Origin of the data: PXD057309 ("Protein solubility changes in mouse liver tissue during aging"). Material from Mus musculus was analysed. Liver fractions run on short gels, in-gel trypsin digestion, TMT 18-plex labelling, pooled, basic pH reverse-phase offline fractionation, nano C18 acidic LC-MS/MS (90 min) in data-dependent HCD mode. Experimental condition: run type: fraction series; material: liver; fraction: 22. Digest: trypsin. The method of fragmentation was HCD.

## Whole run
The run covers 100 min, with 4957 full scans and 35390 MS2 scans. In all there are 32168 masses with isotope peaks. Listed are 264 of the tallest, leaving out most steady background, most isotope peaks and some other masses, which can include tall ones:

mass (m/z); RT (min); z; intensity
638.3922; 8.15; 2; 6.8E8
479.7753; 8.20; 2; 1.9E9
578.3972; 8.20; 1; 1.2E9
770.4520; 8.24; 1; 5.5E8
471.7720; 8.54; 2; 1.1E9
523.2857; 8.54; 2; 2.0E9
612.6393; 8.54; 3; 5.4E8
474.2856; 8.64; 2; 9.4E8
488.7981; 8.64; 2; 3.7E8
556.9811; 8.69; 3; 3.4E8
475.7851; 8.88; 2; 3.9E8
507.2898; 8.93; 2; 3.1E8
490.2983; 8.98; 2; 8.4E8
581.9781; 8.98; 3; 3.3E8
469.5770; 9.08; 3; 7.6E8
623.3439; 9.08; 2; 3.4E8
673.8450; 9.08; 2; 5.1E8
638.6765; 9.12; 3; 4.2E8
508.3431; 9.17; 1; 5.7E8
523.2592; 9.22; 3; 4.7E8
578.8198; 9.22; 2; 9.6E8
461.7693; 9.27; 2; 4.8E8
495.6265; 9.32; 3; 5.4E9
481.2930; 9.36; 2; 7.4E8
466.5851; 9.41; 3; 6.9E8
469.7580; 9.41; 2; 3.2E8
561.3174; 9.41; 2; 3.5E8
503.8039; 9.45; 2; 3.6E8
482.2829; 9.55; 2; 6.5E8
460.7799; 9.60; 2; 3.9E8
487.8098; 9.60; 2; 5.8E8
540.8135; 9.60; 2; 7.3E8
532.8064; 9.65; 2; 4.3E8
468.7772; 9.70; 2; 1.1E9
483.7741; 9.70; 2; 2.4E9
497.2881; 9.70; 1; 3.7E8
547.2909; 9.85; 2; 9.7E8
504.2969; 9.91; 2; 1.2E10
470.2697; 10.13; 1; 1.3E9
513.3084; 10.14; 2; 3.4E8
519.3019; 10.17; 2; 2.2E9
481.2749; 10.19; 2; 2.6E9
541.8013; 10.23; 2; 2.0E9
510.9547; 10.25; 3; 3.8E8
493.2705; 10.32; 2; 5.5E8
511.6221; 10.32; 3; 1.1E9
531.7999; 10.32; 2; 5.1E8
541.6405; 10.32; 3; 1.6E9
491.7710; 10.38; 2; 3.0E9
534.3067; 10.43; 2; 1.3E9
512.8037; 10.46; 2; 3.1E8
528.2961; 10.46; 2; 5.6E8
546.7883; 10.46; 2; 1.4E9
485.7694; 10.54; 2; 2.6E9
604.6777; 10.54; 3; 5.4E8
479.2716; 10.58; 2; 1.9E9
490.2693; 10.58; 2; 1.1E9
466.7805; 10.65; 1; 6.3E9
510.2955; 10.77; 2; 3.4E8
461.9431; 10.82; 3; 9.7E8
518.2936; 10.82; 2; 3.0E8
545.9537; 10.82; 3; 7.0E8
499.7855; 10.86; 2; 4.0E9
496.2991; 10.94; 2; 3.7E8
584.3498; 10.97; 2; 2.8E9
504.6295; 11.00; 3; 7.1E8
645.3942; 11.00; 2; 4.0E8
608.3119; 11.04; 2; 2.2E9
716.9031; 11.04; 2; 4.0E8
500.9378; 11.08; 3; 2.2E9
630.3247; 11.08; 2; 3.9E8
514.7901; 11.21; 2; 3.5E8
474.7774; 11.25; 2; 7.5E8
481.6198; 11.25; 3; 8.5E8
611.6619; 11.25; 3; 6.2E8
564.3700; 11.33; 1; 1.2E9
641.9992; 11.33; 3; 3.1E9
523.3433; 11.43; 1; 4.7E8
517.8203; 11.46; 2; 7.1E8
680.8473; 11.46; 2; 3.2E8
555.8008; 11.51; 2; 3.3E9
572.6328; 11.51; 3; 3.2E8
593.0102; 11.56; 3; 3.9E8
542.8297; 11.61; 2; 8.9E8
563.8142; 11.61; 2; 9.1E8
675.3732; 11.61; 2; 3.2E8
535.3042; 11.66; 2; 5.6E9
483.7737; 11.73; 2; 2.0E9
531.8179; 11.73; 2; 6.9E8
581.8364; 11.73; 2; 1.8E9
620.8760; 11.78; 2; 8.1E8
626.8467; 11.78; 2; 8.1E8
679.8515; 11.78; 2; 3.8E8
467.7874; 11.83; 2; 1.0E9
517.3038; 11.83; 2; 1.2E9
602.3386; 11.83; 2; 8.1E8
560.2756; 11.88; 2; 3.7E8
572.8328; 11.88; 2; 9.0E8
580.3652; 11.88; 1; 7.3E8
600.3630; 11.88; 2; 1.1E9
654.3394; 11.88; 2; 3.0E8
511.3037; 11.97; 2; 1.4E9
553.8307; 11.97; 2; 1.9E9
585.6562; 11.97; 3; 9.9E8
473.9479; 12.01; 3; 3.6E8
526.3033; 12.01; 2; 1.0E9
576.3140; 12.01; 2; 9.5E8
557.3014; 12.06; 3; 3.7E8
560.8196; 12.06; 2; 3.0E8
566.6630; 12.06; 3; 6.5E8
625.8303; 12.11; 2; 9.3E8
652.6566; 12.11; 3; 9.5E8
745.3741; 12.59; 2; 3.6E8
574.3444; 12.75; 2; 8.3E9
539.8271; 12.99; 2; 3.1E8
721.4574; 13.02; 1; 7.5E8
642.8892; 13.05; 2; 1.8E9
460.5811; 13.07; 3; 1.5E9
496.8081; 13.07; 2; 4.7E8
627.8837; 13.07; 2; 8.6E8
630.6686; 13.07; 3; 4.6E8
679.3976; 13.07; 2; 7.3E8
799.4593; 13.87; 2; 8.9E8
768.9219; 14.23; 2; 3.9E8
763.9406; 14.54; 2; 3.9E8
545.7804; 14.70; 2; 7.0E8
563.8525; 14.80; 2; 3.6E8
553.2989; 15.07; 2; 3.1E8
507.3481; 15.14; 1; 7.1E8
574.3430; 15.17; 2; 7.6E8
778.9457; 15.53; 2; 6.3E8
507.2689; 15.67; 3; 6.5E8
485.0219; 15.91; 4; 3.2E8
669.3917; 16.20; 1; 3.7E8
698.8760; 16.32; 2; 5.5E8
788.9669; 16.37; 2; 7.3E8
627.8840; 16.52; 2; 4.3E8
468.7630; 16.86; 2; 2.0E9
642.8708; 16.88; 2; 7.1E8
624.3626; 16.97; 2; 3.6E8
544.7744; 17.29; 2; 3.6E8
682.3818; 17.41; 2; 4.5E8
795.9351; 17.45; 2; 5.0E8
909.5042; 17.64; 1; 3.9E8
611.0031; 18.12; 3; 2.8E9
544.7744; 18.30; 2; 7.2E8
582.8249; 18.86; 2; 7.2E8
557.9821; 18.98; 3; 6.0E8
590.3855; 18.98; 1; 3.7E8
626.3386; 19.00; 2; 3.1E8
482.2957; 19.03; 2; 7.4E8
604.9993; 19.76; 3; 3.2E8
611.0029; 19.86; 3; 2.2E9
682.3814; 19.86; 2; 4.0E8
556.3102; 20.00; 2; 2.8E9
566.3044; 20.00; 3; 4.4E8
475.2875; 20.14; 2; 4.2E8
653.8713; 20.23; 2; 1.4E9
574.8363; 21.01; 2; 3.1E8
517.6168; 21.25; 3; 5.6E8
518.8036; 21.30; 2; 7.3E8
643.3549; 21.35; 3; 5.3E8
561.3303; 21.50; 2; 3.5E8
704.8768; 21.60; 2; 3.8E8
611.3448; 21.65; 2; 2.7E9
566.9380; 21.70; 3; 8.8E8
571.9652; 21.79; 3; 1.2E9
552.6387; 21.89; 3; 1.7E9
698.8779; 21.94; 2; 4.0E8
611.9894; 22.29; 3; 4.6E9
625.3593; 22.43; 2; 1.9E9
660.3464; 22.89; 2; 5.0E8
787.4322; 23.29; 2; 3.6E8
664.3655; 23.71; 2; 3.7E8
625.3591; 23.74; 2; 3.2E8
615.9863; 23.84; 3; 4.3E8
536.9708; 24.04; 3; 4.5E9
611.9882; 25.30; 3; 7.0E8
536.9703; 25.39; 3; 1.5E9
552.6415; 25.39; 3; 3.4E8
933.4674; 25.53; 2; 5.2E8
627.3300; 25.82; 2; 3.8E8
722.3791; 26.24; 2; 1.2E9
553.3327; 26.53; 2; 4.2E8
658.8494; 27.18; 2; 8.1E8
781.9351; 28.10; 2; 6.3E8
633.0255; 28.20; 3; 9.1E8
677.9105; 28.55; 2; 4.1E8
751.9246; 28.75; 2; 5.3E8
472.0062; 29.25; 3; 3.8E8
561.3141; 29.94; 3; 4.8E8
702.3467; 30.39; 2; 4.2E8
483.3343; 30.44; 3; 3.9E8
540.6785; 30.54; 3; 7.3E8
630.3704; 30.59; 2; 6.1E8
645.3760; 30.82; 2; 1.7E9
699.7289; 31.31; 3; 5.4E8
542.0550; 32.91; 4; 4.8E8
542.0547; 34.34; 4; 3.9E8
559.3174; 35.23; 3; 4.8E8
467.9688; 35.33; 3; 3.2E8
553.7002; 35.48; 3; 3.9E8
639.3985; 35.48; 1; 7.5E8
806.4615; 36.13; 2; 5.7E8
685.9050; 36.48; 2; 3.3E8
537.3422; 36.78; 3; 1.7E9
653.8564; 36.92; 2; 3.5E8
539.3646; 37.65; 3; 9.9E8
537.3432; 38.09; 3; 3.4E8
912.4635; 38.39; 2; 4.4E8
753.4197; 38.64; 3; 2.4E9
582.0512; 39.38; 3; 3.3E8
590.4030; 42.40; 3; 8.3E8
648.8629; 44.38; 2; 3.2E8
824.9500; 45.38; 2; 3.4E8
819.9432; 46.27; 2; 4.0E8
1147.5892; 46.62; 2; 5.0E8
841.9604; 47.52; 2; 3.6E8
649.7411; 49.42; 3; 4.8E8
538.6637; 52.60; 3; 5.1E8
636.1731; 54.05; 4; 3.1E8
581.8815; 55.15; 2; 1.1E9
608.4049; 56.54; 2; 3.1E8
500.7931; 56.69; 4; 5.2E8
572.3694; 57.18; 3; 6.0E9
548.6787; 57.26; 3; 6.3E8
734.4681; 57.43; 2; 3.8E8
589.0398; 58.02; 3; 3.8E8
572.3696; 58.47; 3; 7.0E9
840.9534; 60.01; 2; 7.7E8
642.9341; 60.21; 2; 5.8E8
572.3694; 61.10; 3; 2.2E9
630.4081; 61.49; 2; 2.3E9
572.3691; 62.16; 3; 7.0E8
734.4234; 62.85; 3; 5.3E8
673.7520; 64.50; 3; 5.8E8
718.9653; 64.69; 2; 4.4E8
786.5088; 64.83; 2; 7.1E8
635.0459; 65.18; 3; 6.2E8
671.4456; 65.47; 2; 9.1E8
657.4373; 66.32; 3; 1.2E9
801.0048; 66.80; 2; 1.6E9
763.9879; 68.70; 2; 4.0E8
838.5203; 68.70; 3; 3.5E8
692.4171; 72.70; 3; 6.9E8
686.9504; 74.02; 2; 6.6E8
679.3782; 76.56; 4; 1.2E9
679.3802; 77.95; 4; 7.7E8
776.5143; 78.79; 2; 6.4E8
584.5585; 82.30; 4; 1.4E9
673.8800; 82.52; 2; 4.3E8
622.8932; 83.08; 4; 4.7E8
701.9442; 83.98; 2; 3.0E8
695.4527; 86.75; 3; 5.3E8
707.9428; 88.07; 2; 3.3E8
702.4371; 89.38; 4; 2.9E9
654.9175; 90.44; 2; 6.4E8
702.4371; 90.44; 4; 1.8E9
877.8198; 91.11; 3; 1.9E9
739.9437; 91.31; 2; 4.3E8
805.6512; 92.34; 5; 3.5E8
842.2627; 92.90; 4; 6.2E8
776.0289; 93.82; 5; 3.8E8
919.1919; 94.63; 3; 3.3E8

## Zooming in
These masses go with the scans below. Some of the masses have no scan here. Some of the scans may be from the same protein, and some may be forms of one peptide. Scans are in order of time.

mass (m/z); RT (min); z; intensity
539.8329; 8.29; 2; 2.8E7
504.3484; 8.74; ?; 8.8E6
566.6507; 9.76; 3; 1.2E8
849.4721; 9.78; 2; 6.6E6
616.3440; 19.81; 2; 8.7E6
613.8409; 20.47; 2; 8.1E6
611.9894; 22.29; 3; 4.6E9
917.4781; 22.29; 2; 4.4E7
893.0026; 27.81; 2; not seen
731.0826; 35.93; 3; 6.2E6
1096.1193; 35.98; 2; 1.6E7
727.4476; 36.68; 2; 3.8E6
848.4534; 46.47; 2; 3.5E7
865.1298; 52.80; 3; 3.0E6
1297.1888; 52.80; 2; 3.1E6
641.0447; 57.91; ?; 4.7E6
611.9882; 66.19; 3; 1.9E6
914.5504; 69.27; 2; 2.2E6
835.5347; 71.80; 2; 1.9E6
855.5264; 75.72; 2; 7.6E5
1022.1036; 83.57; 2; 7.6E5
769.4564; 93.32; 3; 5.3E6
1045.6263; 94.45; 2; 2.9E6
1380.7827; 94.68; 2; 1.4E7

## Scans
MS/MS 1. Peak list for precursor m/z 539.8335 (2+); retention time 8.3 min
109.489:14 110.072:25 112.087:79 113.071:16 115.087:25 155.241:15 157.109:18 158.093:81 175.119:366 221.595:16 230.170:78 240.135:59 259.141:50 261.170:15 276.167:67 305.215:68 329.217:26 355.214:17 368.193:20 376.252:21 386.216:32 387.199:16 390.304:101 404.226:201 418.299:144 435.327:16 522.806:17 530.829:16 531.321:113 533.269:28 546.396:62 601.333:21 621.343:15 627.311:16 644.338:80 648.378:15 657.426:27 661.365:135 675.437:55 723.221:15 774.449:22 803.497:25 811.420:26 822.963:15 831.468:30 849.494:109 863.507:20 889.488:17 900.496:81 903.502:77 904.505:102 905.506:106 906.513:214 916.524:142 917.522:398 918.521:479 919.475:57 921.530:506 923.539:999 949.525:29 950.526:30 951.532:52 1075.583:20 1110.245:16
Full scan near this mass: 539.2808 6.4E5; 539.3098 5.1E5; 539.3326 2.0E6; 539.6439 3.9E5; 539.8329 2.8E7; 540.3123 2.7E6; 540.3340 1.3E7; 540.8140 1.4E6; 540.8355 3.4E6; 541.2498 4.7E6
Putative IDs: {"[TMTpro]-LSGLQTR": "40%"}
Protein: A-kinase anchor protein 9 (Akap9, Q70FJ1), if the peptide is right
Annotation:
175.119	y1
276.167	y2
404.226	y3
661.365	y6
418.299	b1
675.437	b4
803.497	b5
157.109	y1-H2O
158.093	y1-NH3
259.141	y2-NH3
386.216	y3-H2O
387.199	y3-NH3
644.338	y6-NH3
657.426	b4-H2O
390.304	a1
530.829	precursor-H2O++
531.321	precursor-NH3++
112.087	immonium R-NH3
305.215	tag ion

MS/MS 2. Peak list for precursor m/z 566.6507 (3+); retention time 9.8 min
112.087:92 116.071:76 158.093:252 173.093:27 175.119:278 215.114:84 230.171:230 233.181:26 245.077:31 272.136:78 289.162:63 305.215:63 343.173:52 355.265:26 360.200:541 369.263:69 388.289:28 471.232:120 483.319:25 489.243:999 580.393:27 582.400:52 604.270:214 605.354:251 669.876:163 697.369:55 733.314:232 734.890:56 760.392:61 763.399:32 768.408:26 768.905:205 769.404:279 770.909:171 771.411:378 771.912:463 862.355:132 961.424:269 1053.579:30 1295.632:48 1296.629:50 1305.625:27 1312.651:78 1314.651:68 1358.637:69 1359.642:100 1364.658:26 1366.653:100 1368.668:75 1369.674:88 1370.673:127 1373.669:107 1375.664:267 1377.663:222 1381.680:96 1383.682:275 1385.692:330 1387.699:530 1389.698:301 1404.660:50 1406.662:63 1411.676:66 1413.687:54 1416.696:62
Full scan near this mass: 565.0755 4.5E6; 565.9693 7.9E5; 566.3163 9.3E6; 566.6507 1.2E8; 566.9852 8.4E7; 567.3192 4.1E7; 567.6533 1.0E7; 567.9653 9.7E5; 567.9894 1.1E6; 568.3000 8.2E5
Putative IDs: {"[TMTpro]-K[TMTpro]VEEDEAGGR": "99%"}
Protein: Ubiquitin recognition factor in ER-associated degradation protein 1 (Ufd1, P70362)
Annotation:
175.119	y1
289.162	y3
360.200	y4
489.243	y5
604.270	y6
733.314	y7
862.355	y8
961.424	y9
369.263	b1++
483.319	b3++
605.354	b5++
669.876	b6++
158.093	y1-NH3
215.114	y2-NH3
272.136	y3-NH3
343.173	y4-NH3
471.232	y5-H2O
245.077	internal ED
112.087	immonium R-NH3
305.215	tag ion

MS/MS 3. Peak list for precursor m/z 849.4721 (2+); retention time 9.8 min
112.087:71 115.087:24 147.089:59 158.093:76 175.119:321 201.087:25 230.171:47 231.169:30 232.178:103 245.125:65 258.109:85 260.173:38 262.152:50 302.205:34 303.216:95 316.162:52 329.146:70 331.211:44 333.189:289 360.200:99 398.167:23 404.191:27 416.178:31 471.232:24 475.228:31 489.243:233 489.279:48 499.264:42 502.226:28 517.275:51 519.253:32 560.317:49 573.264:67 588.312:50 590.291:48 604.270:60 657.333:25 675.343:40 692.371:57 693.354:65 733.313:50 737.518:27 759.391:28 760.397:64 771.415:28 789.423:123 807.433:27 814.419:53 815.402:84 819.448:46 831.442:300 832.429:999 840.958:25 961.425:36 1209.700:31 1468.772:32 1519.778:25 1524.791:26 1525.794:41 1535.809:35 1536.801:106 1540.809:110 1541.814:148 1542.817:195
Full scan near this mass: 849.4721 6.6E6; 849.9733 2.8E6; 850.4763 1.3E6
Same neutral mass as scan 2, at another charge and at about the same time. The peaks in common include that scan's y1, y4, y5, y6, y7 and y9.
Putative IDs: {"[TMTpro]-K[TMTpro]VEEDEAGGR": "99%"}
Protein: Ubiquitin recognition factor in ER-associated degradation protein 1 (Ufd1, P70362)
Annotation:
175.119	y1
360.200	y4
489.243	y5
245.125	y5++
604.270	y6
733.313	y7
961.425	y9
737.518	b1
1209.700	b5
158.093	y1-NH3
471.232	y5-H2O
840.958	precursor-NH3++
112.087	immonium R-NH3

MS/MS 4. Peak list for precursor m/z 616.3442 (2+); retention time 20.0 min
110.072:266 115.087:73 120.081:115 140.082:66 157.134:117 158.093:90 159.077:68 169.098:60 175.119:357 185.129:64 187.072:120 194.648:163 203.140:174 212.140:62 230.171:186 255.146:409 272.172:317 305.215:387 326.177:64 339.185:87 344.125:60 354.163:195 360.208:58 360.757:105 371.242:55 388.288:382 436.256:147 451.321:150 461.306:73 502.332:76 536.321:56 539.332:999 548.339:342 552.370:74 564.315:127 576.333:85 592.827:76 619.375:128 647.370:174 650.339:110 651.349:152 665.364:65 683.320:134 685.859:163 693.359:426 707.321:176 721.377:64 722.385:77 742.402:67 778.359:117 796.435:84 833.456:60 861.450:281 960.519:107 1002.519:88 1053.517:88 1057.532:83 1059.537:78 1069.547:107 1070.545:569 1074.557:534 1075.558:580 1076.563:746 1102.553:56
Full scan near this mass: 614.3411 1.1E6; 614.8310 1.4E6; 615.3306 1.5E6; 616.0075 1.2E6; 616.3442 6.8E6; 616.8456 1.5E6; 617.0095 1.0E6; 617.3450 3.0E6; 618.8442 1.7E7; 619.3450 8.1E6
Putative IDs: {"[TMTpro]-MQEPAVPR": "99%"}
Protein: Acyl-CoA dehydrogenase family member 10 (Acad10, Q8K370)
Annotation:
175.119	y1
272.172	y2
371.242	y3
539.332	y5
796.435	y7
436.256	b1
564.315	b2
693.359	b3
861.450	b5
960.519	b6
158.093	y1-NH3
255.146	y2-NH3
651.349	y6-NH3
326.177	y6-NH3++
536.321	a2
665.364	a3
833.456	a5
305.215	tag ion

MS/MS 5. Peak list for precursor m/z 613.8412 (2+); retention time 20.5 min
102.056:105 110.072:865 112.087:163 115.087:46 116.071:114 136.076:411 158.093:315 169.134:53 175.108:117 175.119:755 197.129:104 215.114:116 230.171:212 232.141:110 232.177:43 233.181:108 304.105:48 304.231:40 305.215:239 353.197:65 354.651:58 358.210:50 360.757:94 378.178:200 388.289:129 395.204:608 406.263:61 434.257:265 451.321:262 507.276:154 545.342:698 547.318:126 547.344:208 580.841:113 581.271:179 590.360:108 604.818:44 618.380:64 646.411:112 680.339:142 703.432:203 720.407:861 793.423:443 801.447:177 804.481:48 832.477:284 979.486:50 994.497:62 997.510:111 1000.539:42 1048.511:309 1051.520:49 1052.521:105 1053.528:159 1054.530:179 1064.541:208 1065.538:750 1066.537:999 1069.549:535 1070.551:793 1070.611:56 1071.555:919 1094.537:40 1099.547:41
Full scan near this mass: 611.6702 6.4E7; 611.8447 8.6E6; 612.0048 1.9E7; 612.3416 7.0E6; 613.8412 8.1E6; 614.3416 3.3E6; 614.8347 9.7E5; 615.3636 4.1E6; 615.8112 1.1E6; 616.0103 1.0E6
Putative IDs: {"[TMTpro]-ELVGEYGR": "99%"}
Protein: Patatin-like phospholipase domain-containing protein 6 (Pnpla6, Q3TRM4)
Annotation:
175.119	y1
232.141	y2
395.204	y3
581.271	y5
680.339	y6
793.423	y7
434.257	b1
547.344	b2
646.411	b3
703.432	b4
832.477	b5
158.093	y1-NH3
215.114	y2-NH3
378.178	y3-NH3
406.263	a1
804.481	a5
102.056	immonium E
112.087	immonium R-NH3
136.076	immonium Y
305.215	tag ion

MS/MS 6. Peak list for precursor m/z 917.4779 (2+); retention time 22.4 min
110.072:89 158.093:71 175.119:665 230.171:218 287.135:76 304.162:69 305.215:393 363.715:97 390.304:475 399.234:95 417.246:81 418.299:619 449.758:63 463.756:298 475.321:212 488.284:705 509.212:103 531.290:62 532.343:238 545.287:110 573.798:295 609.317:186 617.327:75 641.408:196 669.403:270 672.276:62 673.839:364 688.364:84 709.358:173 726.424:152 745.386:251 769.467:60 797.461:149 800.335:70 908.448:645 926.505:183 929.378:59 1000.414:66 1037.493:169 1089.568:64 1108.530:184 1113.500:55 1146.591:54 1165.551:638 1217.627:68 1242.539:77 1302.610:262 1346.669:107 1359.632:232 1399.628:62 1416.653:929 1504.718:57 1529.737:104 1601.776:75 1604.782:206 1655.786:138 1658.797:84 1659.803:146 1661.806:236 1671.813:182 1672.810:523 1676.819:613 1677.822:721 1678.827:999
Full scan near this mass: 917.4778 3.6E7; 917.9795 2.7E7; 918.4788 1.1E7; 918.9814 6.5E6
Putative IDs: {"[TMTpro]-IGGHGAEYGAEALER": "99%"}
Protein: Hemoglobin subunit alpha (Hba, P01942) (or a close relative)
Annotation:
175.119	y1
304.162	y2
417.246	y3
488.284	y4
617.327	y5
688.364	y6
745.386	y7
908.448	y8
1037.493	y9
1108.530	y10
1165.551	y11
1302.610	y12
1359.632	y13
1416.653	y14
418.299	b1
475.321	b2
532.343	b3
669.403	b4
726.424	b5
797.461	b6
926.505	b7
463.756	b7++
1089.568	b8
545.287	b8++
1146.591	b9
573.798	b9++
1217.627	b10
609.317	b10++
1346.669	b11
673.839	b11++
709.358	b12++
158.093	y1-NH3
287.135	y2-NH3
399.234	y3-H2O
1399.628	y14-NH3
390.304	a1
641.408	a4
769.467	a6
110.072	immonium H
305.215	tag ion

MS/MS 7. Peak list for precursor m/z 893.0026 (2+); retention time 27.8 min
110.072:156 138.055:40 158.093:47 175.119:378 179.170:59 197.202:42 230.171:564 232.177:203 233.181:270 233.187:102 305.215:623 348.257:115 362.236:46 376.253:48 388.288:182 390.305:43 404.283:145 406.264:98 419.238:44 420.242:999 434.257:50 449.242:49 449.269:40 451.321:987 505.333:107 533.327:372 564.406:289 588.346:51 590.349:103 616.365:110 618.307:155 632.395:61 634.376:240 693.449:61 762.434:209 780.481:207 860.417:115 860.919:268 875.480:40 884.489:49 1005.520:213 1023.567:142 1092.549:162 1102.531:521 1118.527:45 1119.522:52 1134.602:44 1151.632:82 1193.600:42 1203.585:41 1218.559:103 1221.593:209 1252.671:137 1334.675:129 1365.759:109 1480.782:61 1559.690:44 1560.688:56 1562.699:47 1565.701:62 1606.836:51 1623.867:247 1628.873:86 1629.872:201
Putative IDs: {"[TMTpro]-DITQENSELK[TMTpro]": "99%"}
Protein: Transmembrane anterior posterior transformation protein 1 (Tapt1, Q4VBD2)
Annotation:
451.321	y1
564.406	y2
693.449	y3
780.481	y4
1023.567	y6
1151.632	y7
1252.671	y8
1365.759	y9
420.242	b1
533.327	b2
634.376	b3
762.434	b4
1005.520	b6
1092.549	b7
1221.593	b8
1334.675	b9
1134.602	y7-NH3
616.365	b3-H2O
1203.585	b8-H2O
505.333	a2
1193.600	a8
884.489	precursor-NH3++
305.215	tag ion

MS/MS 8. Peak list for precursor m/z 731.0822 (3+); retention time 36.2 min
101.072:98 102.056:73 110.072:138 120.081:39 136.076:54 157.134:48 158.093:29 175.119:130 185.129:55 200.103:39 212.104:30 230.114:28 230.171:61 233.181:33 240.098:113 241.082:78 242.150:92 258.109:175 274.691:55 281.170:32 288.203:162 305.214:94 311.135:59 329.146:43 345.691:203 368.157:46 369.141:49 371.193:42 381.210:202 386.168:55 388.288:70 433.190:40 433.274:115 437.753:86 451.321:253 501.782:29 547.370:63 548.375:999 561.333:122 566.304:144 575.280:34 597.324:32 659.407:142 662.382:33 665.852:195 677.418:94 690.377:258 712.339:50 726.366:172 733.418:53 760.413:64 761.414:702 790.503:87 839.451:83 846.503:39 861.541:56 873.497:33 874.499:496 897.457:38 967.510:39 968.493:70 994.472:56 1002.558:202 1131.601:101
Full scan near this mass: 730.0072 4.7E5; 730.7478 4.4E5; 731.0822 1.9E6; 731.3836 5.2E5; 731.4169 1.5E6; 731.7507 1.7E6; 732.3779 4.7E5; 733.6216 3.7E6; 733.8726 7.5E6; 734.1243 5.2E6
Putative IDs: {"[TMTpro]-QQEALQEQAALEPK[TMTpro]": "99%"}
Protein: CDK5 regulatory subunit-associated protein 3 (Cdk5rap3, Q99LM2)
Annotation:
451.321	y1
548.375	y2
274.691	y2++
677.418	y3
790.503	y4
861.541	y5
433.274	b1
561.333	b2
690.377	b3
761.414	b4
874.499	b5
1002.558	b6
1131.601	b7
659.407	y3-H2O
662.382	a3
733.418	a4
846.503	a5
157.134	internal AL-CO
185.129	internal AL
200.103	internal QA
230.114	internal QE-CO
240.098	internal QE-H2O
242.150	internal LQ
258.109	internal QE
311.135	internal QEA-H2O
329.146	internal QEA
368.157	internal QEQ-H2O
371.193	internal LQE
386.168	internal QEQ
101.072	immonium Q
102.056	immonium E
305.214	tag ion

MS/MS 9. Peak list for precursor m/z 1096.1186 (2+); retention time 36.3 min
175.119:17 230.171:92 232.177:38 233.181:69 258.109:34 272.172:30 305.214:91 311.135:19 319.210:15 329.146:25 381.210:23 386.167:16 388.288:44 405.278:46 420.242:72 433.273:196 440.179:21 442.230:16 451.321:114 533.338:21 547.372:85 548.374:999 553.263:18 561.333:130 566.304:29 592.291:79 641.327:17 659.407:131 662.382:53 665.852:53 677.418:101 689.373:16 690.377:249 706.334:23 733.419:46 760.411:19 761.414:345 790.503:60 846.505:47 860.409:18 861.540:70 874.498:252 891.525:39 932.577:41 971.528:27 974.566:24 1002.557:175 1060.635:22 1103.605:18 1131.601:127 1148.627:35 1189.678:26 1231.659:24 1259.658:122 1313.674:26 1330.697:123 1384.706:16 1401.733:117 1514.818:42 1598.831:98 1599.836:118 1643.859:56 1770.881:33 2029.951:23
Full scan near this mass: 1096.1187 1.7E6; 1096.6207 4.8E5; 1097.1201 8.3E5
The same neutral mass as scan 8, at another charge and at about the same time. Shared peaks include scan 8's b5, b6, b7, y1, y2, y3, y4 and y5.
Putative IDs: {"[TMTpro]-QQEALQEQAALEPK[TMTpro]": "99%"}
Protein: CDK5 regulatory subunit-associated protein 3 (Cdk5rap3, Q99LM2)
Annotation:
451.321	y1
548.374	y2
677.418	y3
790.503	y4
861.540	y5
932.577	y6
1060.635	y7
1189.678	y8
433.273	b1
561.333	b2
690.377	b3
761.414	b4
874.498	b5
1002.557	b6
1131.601	b7
1259.658	b8
1330.697	b9
1401.733	b10
1514.818	b11
1643.859	b12
659.407	y3-H2O
1313.674	b9-NH3
1384.706	b10-NH3
405.278	a1
533.338	a2
662.382	a3
733.419	a4
846.505	a5
974.566	a6
1103.605	a7
1231.659	a8
258.109	internal QE
311.135	internal QEA-H2O
329.146	internal QEA
386.167	internal QEQ
442.230	internal QEAL
305.214	tag ion

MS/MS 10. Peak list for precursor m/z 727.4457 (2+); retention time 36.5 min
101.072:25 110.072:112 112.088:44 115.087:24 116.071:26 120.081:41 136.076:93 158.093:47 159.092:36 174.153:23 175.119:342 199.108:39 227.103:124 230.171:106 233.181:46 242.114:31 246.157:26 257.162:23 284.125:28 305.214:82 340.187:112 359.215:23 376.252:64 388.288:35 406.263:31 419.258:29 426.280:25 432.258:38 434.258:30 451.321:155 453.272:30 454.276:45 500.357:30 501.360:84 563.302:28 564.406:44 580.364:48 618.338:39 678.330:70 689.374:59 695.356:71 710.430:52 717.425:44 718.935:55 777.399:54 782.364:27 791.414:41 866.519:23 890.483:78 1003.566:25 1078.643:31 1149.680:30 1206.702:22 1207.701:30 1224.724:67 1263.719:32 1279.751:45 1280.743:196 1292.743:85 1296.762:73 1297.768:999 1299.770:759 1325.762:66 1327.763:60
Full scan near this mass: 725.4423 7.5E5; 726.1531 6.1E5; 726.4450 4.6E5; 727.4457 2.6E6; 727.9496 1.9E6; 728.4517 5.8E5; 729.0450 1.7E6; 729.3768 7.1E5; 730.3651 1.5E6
Putative IDs: {"[TMTpro]-EEDVIIK[TMTpro]": "90%"}
Protein: Solute carrier family 22 (organic cation transporter), member 26 (Slc22a26, Q91WJ2)
Annotation:
451.321	y1
564.406	y2
434.258	b1
563.302	b2
678.330	b3
777.399	b4
890.483	b5
1003.566	b6
406.263	a1
718.935	precursor-NH3++
305.214	tag ion

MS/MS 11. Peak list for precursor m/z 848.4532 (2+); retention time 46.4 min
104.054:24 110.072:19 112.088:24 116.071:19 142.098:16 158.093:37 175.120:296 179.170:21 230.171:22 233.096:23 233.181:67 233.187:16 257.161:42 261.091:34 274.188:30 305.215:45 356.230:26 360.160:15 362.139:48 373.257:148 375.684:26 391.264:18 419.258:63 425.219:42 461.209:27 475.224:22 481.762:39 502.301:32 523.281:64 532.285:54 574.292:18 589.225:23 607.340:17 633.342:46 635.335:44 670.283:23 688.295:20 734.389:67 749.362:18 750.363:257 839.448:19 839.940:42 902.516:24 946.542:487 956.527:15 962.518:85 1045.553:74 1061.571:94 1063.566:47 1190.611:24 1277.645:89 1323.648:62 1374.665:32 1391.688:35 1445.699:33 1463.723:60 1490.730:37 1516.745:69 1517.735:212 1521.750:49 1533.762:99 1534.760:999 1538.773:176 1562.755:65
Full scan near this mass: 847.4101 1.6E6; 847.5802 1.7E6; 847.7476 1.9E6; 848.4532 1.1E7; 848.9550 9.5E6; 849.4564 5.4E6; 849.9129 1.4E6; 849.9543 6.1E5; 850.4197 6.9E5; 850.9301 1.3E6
Putative IDs: {"[TMTpro]-NSEDVLTMEVVR": "99%"}
Protein: Solute carrier family 22 (organic cation transporter), member 26 (Slc22a26, Q91WJ2)
Annotation:
175.120	y1
274.188	y2
373.257	y3
502.301	y4
633.342	y5
734.389	y6
946.542	y8
1061.571	y9
1190.611	y10
1277.645	y11
419.258	b1
635.335	b3
750.363	b4
962.518	b6
1063.566	b7
1323.648	b9
158.093	y1-NH3
257.161	y2-NH3
356.230	y3-NH3
1045.553	b7-H2O
391.264	a1
607.340	a3
839.448	precursor-H2O++
839.940	precursor-NH3++
233.096	internal TM
261.091	internal ME
360.160	internal MEV
362.139	internal TME
461.209	internal TMEV
475.224	internal LTME
104.054	immonium M
112.088	immonium R-NH3
305.215	tag ion

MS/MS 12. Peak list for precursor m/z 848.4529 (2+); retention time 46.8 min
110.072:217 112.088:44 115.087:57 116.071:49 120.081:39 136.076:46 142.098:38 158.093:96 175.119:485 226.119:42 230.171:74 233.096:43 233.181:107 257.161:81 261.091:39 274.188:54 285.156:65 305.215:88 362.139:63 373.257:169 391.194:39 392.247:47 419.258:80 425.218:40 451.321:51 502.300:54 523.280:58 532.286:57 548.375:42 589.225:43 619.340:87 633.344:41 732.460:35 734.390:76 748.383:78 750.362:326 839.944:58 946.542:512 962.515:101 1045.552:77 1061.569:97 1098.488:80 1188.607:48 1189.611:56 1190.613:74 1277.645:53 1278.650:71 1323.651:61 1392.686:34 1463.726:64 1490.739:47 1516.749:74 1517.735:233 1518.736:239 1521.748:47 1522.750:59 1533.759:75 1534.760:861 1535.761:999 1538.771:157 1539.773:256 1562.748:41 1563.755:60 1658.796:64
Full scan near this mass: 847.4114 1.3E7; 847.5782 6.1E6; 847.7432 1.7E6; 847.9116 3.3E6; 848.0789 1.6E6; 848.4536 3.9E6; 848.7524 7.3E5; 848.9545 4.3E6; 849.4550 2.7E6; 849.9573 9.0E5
Same precursor as scan 11 and at about the same time. Recurring here: scan 11's y3, y4, y5, y6, y8, y9, y10 and y11.
Putative IDs: {"[TMTpro]-NSEDVLTMEVVR": "99%"}
Protein: Solute carrier family 22 (organic cation transporter), member 26 (Slc22a26, Q91WJ2)
Annotation:
175.119	y1
274.188	y2
373.257	y3
502.300	y4
633.344	y5
734.390	y6
946.542	y8
1061.569	y9
1190.613	y10
1277.645	y11
419.258	b1
750.362	b4
962.515	b6
1323.651	b9
158.093	y1-NH3
257.161	y2-NH3
1045.552	b7-H2O
839.944	precursor-NH3++
362.139	internal TME
112.088	immonium R-NH3
305.215	tag ion
1278.650	y11 isotope

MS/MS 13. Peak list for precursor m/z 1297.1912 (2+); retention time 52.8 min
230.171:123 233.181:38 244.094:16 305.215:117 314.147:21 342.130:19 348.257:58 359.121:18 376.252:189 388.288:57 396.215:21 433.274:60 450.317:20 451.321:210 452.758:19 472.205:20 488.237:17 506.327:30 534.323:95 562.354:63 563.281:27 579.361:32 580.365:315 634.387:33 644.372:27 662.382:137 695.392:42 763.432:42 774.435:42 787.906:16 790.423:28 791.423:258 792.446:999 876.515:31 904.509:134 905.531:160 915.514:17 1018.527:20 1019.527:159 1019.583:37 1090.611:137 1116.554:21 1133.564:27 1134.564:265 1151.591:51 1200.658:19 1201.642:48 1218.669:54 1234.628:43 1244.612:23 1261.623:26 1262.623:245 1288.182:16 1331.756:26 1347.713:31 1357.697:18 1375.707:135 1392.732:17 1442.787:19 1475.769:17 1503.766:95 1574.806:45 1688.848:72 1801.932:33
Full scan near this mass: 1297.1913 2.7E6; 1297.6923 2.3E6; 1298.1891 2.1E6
Putative IDs: {"[TMTpro]-AGTQELDDQIQANLPDEK[TMTpro]": "99%"}
Protein: Calpain-1 catalytic subunit (Capn1, O35350)
Annotation:
451.321	y1
580.365	y2
695.392	y3
792.446	y4
905.531	y5
1019.583	y6
1090.611	y7
1218.669	y8
1331.756	y9
376.252	b1
433.274	b2
534.323	b3
662.382	b4
791.423	b5
904.509	b6
1019.527	b7
1134.564	b8
1262.623	b9
1375.707	b10
1503.766	b11
1574.806	b12
1688.848	b13
1801.932	b14
562.354	y2-H2O
774.435	y4-H2O
1200.658	y8-H2O
1201.642	y8-NH3
1442.787	y10-NH3
644.372	b4-H2O
1116.554	b8-H2O
1244.612	b9-H2O
1357.697	b10-H2O
348.257	a1
506.327	a3
634.387	a4
763.432	a5
876.515	a6
1234.628	a9
1347.713	a10
1475.769	a11
1288.182	precursor-H2O++
244.094	internal DQ
314.147	internal QAN
342.130	internal PDE
359.121	internal DDQ
472.205	internal LDDQ
305.215	tag ion

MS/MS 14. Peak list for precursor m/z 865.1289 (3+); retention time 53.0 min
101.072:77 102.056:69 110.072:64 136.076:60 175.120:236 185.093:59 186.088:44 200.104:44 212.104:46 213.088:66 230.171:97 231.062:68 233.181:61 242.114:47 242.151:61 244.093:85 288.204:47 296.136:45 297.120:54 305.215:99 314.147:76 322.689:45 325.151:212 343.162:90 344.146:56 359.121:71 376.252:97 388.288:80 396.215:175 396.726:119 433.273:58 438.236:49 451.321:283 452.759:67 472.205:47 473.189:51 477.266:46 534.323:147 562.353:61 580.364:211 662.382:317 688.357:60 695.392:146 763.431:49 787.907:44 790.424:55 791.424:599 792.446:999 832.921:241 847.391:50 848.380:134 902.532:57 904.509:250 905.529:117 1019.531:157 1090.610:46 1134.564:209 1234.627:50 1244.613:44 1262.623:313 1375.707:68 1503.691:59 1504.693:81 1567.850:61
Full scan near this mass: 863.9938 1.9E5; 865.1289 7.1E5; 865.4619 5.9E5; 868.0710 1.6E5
Same neutral mass as scan 13, at another charge and at about the same time. Shared peaks include scan 13's b9, b10, y1, y2, y3, y4, y5 and y7.
Putative IDs: {"[TMTpro]-AGTQELDDQIQANLPDEK[TMTpro]": "99%"}
Protein: Calpain-1 catalytic subunit (Capn1, O35350)
Annotation:
451.321	y1
580.364	y2
695.392	y3
792.446	y4
396.726	y4++
905.529	y5
1090.610	y7
376.252	b1
433.273	b2
534.323	b3
662.382	b4
791.424	b5
904.509	b6
1019.531	b7
1134.564	b8
1262.623	b9
1375.707	b10
562.353	y2-H2O
1244.613	b9-H2O
763.431	a5
1234.627	a9
185.093	internal PD-CO
186.088	internal AN
200.104	internal QA
213.088	internal PD
231.062	internal DD
242.151	internal QI
244.093	internal DQ
314.147	internal QAN
344.146	internal LDD
359.121	internal DDQ
472.205	internal LDDQ
473.189	internal ELDD
101.072	immonium Q
102.056	immonium E
305.215	tag ion

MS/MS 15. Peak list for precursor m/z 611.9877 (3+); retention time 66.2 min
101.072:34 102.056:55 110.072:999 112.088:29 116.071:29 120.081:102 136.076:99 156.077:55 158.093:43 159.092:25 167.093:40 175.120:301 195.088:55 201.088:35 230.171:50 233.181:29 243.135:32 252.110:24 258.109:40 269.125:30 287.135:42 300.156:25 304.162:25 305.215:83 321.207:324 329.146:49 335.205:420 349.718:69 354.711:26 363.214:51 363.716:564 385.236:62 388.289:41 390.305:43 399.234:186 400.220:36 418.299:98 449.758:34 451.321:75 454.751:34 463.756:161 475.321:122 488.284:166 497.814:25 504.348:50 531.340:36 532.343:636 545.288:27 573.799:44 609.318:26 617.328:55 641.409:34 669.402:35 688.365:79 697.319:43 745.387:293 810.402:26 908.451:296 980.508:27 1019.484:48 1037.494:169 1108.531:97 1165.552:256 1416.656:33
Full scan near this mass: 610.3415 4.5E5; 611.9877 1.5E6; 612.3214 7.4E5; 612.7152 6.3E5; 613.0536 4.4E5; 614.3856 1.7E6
Same neutral mass as scan 6, at another charge, but 44 min later. The peaks in common include that scan's y5, y6, y7, y8, y9, y10, y11 and y14.
Putative IDs: {"[TMTpro]-IGGHGAEYGAEALER": "99%"}
Protein: Hemoglobin subunit alpha (Hba, P01942) (or a close relative)
Annotation:
175.120	y1
304.162	y2
488.284	y4
617.328	y5
688.365	y6
745.387	y7
908.451	y8
1037.494	y9
1108.531	y10
1165.552	y11
1416.656	y14
418.299	b1
475.321	b2
532.343	b3
669.402	b4
335.205	b4++
363.716	b5++
399.234	b6++
463.756	b7++
545.288	b8++
573.799	b9++
609.318	b10++
158.093	y1-NH3
287.135	y2-NH3
400.220	y3-NH3
1019.484	y9-H2O
354.711	b5-H2O++
454.751	b7-H2O++
390.305	a1
504.348	a3
641.409	a4
167.093	internal GH-CO
195.088	internal GH
201.088	internal AE
243.135	internal LE
252.110	internal GGH
258.109	internal GAE
329.146	internal GAEA
102.056	immonium E
110.072	immonium H
112.088	immonium R-NH3
136.076	immonium Y
305.215	tag ion

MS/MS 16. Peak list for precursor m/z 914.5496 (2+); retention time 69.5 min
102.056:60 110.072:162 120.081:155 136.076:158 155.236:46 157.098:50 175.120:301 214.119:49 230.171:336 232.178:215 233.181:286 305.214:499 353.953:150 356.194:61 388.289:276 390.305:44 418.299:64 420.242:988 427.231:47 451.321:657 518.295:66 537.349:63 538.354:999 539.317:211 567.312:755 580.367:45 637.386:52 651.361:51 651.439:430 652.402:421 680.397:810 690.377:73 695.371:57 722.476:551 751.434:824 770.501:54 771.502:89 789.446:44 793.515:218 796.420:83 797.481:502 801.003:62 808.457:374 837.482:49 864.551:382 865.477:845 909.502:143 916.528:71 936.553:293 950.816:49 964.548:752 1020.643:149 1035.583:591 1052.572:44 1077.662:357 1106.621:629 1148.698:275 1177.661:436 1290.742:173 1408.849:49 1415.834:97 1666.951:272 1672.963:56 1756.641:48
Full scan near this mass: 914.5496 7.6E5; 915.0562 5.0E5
Putative IDs: {"[TMTpro]-DFLAGGVAAAISK[TMTpro]": "99%"}
Protein: ADP/ATP translocase 2 (Slc25a5, P51881)
Annotation:
451.321	y1
538.354	y2
651.439	y3
722.476	y4
793.515	y5
864.551	y6
1020.643	y8
1077.662	y9
1148.698	y10
1408.849	y12
420.242	b1
567.312	b2
680.397	b3
751.434	b4
808.457	b5
865.477	b6
964.548	b7
1035.583	b8
1106.621	b9
1177.661	b10
1290.742	b11
539.317	a2
652.402	a3
837.482	a6
936.553	a7
157.098	internal GV
214.119	internal GGV
120.081	immonium F
305.214	tag ion

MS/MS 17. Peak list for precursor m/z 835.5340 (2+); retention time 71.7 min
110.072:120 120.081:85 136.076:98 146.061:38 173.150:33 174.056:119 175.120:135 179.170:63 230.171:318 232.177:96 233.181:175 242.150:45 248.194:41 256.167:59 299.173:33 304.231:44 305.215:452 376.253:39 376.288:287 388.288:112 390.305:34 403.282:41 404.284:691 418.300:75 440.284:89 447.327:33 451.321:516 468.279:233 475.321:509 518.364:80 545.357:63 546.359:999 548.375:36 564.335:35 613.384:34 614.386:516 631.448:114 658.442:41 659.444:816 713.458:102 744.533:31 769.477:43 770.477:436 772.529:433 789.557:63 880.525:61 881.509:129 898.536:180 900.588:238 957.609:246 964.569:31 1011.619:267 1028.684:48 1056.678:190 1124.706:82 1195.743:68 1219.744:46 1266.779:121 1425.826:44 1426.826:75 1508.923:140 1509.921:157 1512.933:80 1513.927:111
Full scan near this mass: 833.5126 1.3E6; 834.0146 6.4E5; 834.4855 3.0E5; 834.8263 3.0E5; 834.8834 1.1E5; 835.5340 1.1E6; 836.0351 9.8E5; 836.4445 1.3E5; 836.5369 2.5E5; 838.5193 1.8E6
Putative IDs: {"[TMTpro]-VAAILQGVYK[TMTpro]": "99%"}
Protein: Acyl-CoA dehydrogenase family member 10 (Acad10, Q8K370)
Annotation:
451.321	y1
614.386	y2
713.458	y3
770.477	y4
898.536	y5
1011.619	y6
1124.706	y7
1195.743	y8
1266.779	y9
404.284	b1
475.321	b2
546.359	b3
659.444	b4
772.529	b5
900.588	b6
957.609	b7
1056.678	b8
1219.744	b9
881.509	y5-NH3
376.288	a1
447.327	a2
518.364	a3
631.448	a4
744.533	a5
1028.684	a8
242.150	internal LQ
256.167	internal AAI
299.173	internal LQG
136.076	immonium Y
305.215	tag ion

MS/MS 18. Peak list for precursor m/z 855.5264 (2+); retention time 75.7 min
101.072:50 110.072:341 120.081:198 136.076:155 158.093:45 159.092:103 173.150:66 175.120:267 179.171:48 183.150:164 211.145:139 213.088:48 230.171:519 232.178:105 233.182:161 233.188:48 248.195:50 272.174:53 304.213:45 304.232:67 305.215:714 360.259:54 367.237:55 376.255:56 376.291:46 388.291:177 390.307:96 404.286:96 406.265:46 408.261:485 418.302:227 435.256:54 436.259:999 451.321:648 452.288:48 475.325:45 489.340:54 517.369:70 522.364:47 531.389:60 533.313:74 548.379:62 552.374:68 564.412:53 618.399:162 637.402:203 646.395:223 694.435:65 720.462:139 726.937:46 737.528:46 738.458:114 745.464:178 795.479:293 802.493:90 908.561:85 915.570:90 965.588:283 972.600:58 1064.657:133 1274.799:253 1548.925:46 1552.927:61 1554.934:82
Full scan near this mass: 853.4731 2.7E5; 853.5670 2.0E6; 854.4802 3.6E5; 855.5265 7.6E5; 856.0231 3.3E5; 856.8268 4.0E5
Putative IDs: {"[TMTpro]-MPLVGLGTWK[TMTpro]": "45%", "[TMTpro]-MPIVGLGTWK[TMTpro]": "45%"}
The I/L forms fit the peaks equally well.
Protein: Aldo-keto reductase family 1 member B7 (Akr1b7, P21300) (or a close relative)
Annotation, assuming the first:
451.321	y1
637.402	y2
738.458	y3
795.479	y4
908.561	y5
965.588	y6
1064.657	y7
1274.799	y9
436.259	b1
533.313	b2
646.395	b3
745.464	b4
802.493	b5
915.570	b6
972.600	b7
408.261	a1
618.399	a3
183.150	internal PL-CO
211.145	internal PL
367.237	internal PLVG
159.092	immonium W
305.215	tag ion

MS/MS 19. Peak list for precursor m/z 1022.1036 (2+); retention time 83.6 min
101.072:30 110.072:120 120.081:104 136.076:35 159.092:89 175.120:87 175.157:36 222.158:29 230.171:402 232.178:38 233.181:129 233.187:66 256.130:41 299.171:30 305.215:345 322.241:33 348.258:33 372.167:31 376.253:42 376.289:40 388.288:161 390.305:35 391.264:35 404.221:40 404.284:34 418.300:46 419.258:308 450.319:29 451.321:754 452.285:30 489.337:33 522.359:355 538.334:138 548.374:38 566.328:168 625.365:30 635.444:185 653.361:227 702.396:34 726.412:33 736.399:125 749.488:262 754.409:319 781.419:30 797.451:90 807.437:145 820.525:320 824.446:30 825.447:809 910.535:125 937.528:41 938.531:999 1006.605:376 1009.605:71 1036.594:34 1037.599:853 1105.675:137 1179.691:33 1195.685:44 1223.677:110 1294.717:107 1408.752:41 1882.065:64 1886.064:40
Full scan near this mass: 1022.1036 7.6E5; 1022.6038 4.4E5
Putative IDs: {"[TMTpro]-NFSTALVWANLAK[TMTpro]": "99%"}
Protein: Sterile alpha motif domain-containing protein 9-like (Samd9l, Q69Z37)
Annotation:
451.321	y1
522.359	y2
635.444	y3
749.488	y4
820.525	y5
1006.605	y6
1105.675	y7
419.258	b1
566.328	b2
653.361	b3
754.409	b4
825.447	b5
938.531	b6
1037.599	b7
1223.677	b8
1294.717	b9
1408.752	b10
736.399	b4-H2O
807.437	b5-H2O
391.264	a1
538.334	a2
625.365	a3
726.412	a4
797.451	a5
910.535	a6
1009.605	a7
1195.685	a8
299.171	internal ANL
372.167	internal WAN
120.081	immonium F
159.092	immonium W
305.215	tag ion

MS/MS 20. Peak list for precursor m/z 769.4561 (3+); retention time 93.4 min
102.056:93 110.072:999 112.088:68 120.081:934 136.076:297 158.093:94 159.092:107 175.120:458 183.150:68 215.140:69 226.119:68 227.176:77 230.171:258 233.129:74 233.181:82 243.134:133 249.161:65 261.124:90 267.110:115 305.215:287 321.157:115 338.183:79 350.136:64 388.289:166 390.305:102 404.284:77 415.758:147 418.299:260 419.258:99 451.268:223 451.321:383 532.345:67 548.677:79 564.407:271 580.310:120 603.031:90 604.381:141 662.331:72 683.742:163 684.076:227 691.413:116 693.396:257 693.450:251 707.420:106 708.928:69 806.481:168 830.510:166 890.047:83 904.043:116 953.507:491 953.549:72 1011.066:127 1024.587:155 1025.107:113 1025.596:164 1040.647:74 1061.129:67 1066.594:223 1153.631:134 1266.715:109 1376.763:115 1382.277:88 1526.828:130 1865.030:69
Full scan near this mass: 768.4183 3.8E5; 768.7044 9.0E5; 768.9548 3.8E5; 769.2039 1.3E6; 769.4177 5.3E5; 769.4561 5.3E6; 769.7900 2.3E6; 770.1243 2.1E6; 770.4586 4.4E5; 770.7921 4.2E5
Putative IDs: {"[TMTpro]-IWSFDLLSPLHELK[TMTpro]": "99%"}
Protein: Apoptotic protease-activating factor 1 (Apaf1, O88879)
Annotation:
451.321	y1
564.407	y2
693.450	y3
830.510	y4
415.758	y4++
1040.647	y6
418.299	b1
604.381	b2
691.413	b3
953.507	b5
1066.594	b6
1266.715	b8
390.305	a1
215.140	internal EL-CO
227.176	internal LL
243.134	internal EL
267.110	internal HE
350.136	internal SFD
102.056	immonium E
110.072	immonium H
120.081	immonium F
159.092	immonium W
305.215	tag ion

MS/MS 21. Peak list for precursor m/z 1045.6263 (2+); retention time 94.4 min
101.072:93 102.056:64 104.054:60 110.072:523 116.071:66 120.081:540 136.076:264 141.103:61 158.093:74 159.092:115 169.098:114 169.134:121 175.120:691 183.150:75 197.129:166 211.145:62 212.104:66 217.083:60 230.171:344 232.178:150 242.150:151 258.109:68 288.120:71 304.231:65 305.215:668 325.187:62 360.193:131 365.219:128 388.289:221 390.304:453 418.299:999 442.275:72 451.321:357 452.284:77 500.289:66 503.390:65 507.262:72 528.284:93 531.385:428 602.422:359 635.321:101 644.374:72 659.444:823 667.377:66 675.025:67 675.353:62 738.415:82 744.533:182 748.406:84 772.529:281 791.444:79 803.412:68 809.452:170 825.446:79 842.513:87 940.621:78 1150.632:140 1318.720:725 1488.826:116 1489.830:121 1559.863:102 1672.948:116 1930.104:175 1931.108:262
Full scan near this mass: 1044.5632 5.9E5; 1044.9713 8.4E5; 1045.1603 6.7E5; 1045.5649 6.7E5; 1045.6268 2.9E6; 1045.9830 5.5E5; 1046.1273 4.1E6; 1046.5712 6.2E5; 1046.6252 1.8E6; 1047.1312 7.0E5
Putative IDs: {"[TMTpro]-LLAGIPAPVYFGALIDR": "99%"}
Protein: Solute carrier organic anion transporter family member 1A1 (Slco1a1, Q9QXZ6)
Annotation:
175.120	y1
644.374	y6
791.444	y7
1150.632	y10
1318.720	y12
1488.826	y14
1559.863	y15
1672.948	y16
418.299	b1
531.385	b2
602.422	b3
659.444	b4
772.529	b5
940.621	b7
158.093	y1-NH3
390.304	a1
503.390	a2
744.533	a5
141.103	internal PA-CO
169.098	internal PA
169.134	internal PV-CO
183.150	internal IP-CO
197.129	internal PV
211.145	internal IP
242.150	internal LAG
360.193	internal PVY
365.219	internal PAPV
507.262	internal PVYF
528.284	internal PAPVY
635.321	internal PVYFGA
675.353	internal PAPVYF
120.081	immonium F
136.076	immonium Y
305.215	tag ion
1489.830	y14 isotope

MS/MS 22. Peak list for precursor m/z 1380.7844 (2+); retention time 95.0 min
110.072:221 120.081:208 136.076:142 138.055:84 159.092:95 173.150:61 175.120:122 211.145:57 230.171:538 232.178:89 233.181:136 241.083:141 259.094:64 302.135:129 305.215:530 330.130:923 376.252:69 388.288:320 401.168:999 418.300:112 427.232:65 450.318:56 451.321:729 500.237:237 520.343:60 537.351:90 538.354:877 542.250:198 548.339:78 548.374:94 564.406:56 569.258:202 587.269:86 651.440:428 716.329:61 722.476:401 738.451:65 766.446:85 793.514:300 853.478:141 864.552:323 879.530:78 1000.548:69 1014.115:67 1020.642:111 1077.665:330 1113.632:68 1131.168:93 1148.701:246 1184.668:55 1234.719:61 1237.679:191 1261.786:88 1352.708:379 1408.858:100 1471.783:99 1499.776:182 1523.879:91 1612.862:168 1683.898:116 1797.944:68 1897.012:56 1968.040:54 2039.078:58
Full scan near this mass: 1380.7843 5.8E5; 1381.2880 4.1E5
Compared with scan 16, this peptide measures about 932.47 Da heavier. Shared peaks include scan 16's y3, y4, y5, y6, y8, y9, y10 and y12. Moved by the same mass: scan 16's b1 to 1352.708 (b10 here), b2 to 1499.776 (b11 here), b3 to 1612.862 (b12 here), b4 to 1683.898 (b13 here), b6 to 1797.944 (b15 here).
Putative IDs: {"[Acetyl]-TDAAVSFAK[TMTpro]DFLAGGVAAAISK[TMTpro]": "99%"}
Protein: ADP/ATP translocase 2 (Slc25a5, P51881)
Annotation:
451.321	y1
538.354	y2
651.440	y3
722.476	y4
793.514	y5
864.552	y6
1020.642	y8
1077.665	y9
1148.701	y10
1261.786	y11
1408.858	y12
1523.879	y13
1014.115	y15++
1131.168	y17++
259.094	b2
330.130	b3
401.168	b4
500.237	b5
587.269	b6
1237.679	b9
1352.708	b10
1499.776	b11
1612.862	b12
1683.898	b13
1797.944	b15
1897.012	b16
1968.040	b17
2039.078	b18
520.343	y2-H2O
241.083	b2-H2O
569.258	b6-H2O
716.329	b7-H2O
302.135	a3
1471.783	a11
548.339	internal K[TMTpro]D
738.451	internal SFAK[TMTpro]
766.446	internal FAK[TMTpro]D
120.081	immonium F
305.215	tag ion

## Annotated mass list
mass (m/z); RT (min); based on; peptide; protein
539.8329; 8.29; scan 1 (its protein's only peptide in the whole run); [TMTpro]-LSGLQTR (only a guess); Akap9, if the peptide is right (rests on one peptide)
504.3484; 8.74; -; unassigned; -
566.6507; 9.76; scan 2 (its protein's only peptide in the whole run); [TMTpro]-K[TMTpro]VEEDEAGGR; Ufd1 (rests on one peptide)
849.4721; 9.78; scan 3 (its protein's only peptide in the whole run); [TMTpro]-K[TMTpro]VEEDEAGGR; Ufd1 (rests on one peptide)
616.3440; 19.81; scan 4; [TMTpro]-MQEPAVPR; Acad10
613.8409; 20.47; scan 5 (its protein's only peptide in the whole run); [TMTpro]-ELVGEYGR; Pnpla6 (rests on one peptide)
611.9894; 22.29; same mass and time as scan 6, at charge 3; [TMTpro]-IGGHGAEYGAEALER; Hba (or a close relative)
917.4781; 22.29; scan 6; [TMTpro]-IGGHGAEYGAEALER; Hba (or a close relative)
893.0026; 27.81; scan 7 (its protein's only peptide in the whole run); [TMTpro]-DITQENSELK[TMTpro]; Tapt1 (rests on one peptide)
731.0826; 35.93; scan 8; [TMTpro]-QQEALQEQAALEPK[TMTpro]; Cdk5rap3
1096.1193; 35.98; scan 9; [TMTpro]-QQEALQEQAALEPK[TMTpro]; Cdk5rap3
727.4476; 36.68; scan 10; [TMTpro]-EEDVIIK[TMTpro]; Slc22a26
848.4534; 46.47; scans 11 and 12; [TMTpro]-NSEDVLTMEVVR; Slc22a26
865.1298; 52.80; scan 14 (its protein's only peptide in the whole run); [TMTpro]-AGTQELDDQIQANLPDEK[TMTpro]; Capn1 (rests on one peptide)
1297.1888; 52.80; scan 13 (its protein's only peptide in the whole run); [TMTpro]-AGTQELDDQIQANLPDEK[TMTpro]; Capn1 (rests on one peptide)
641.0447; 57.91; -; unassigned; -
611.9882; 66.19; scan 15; [TMTpro]-IGGHGAEYGAEALER; Hba (or a close relative)
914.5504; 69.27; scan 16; [TMTpro]-DFLAGGVAAAISK[TMTpro]; Slc25a5
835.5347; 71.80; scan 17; [TMTpro]-VAAILQGVYK[TMTpro]; Acad10
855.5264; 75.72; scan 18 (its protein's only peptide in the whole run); [TMTpro]-MPLVGLGTWK[TMTpro] (I or L uncertain); Akr1b7 (or a close relative) (rests on one peptide)
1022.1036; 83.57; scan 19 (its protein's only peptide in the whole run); [TMTpro]-NFSTALVWANLAK[TMTpro]; Samd9l (rests on one peptide)
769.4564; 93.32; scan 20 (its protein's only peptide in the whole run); [TMTpro]-IWSFDLLSPLHELK[TMTpro]; Apaf1 (rests on one peptide)
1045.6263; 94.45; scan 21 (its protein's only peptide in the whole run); [TMTpro]-LLAGIPAPVYFGALIDR; Slco1a1 (rests on one peptide)
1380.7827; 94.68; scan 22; [Acetyl]-TDAAVSFAK[TMTpro]DFLAGGVAAAISK[TMTpro]; Slc25a5

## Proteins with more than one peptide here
- Scans 4 and 17: 2 peptides of Acyl-CoA dehydrogenase family member 10 (Acad10, Q8K370). These scans cover residues 558-567 and 1061-1068 of its 1069 residues.
- Scans 10, 11 and 12: 2 peptides of Solute carrier family 22 (organic cation transporter), member 26 (Slc22a26, Q91WJ2). These scans cover residues 310-321 and 542-548 of its 552 residues.
- Scans 16 and 22: 2 peptides of ADP/ATP translocase 2 (Slc25a5, P51881). These scans cover residues 2-23 of its 298 residues.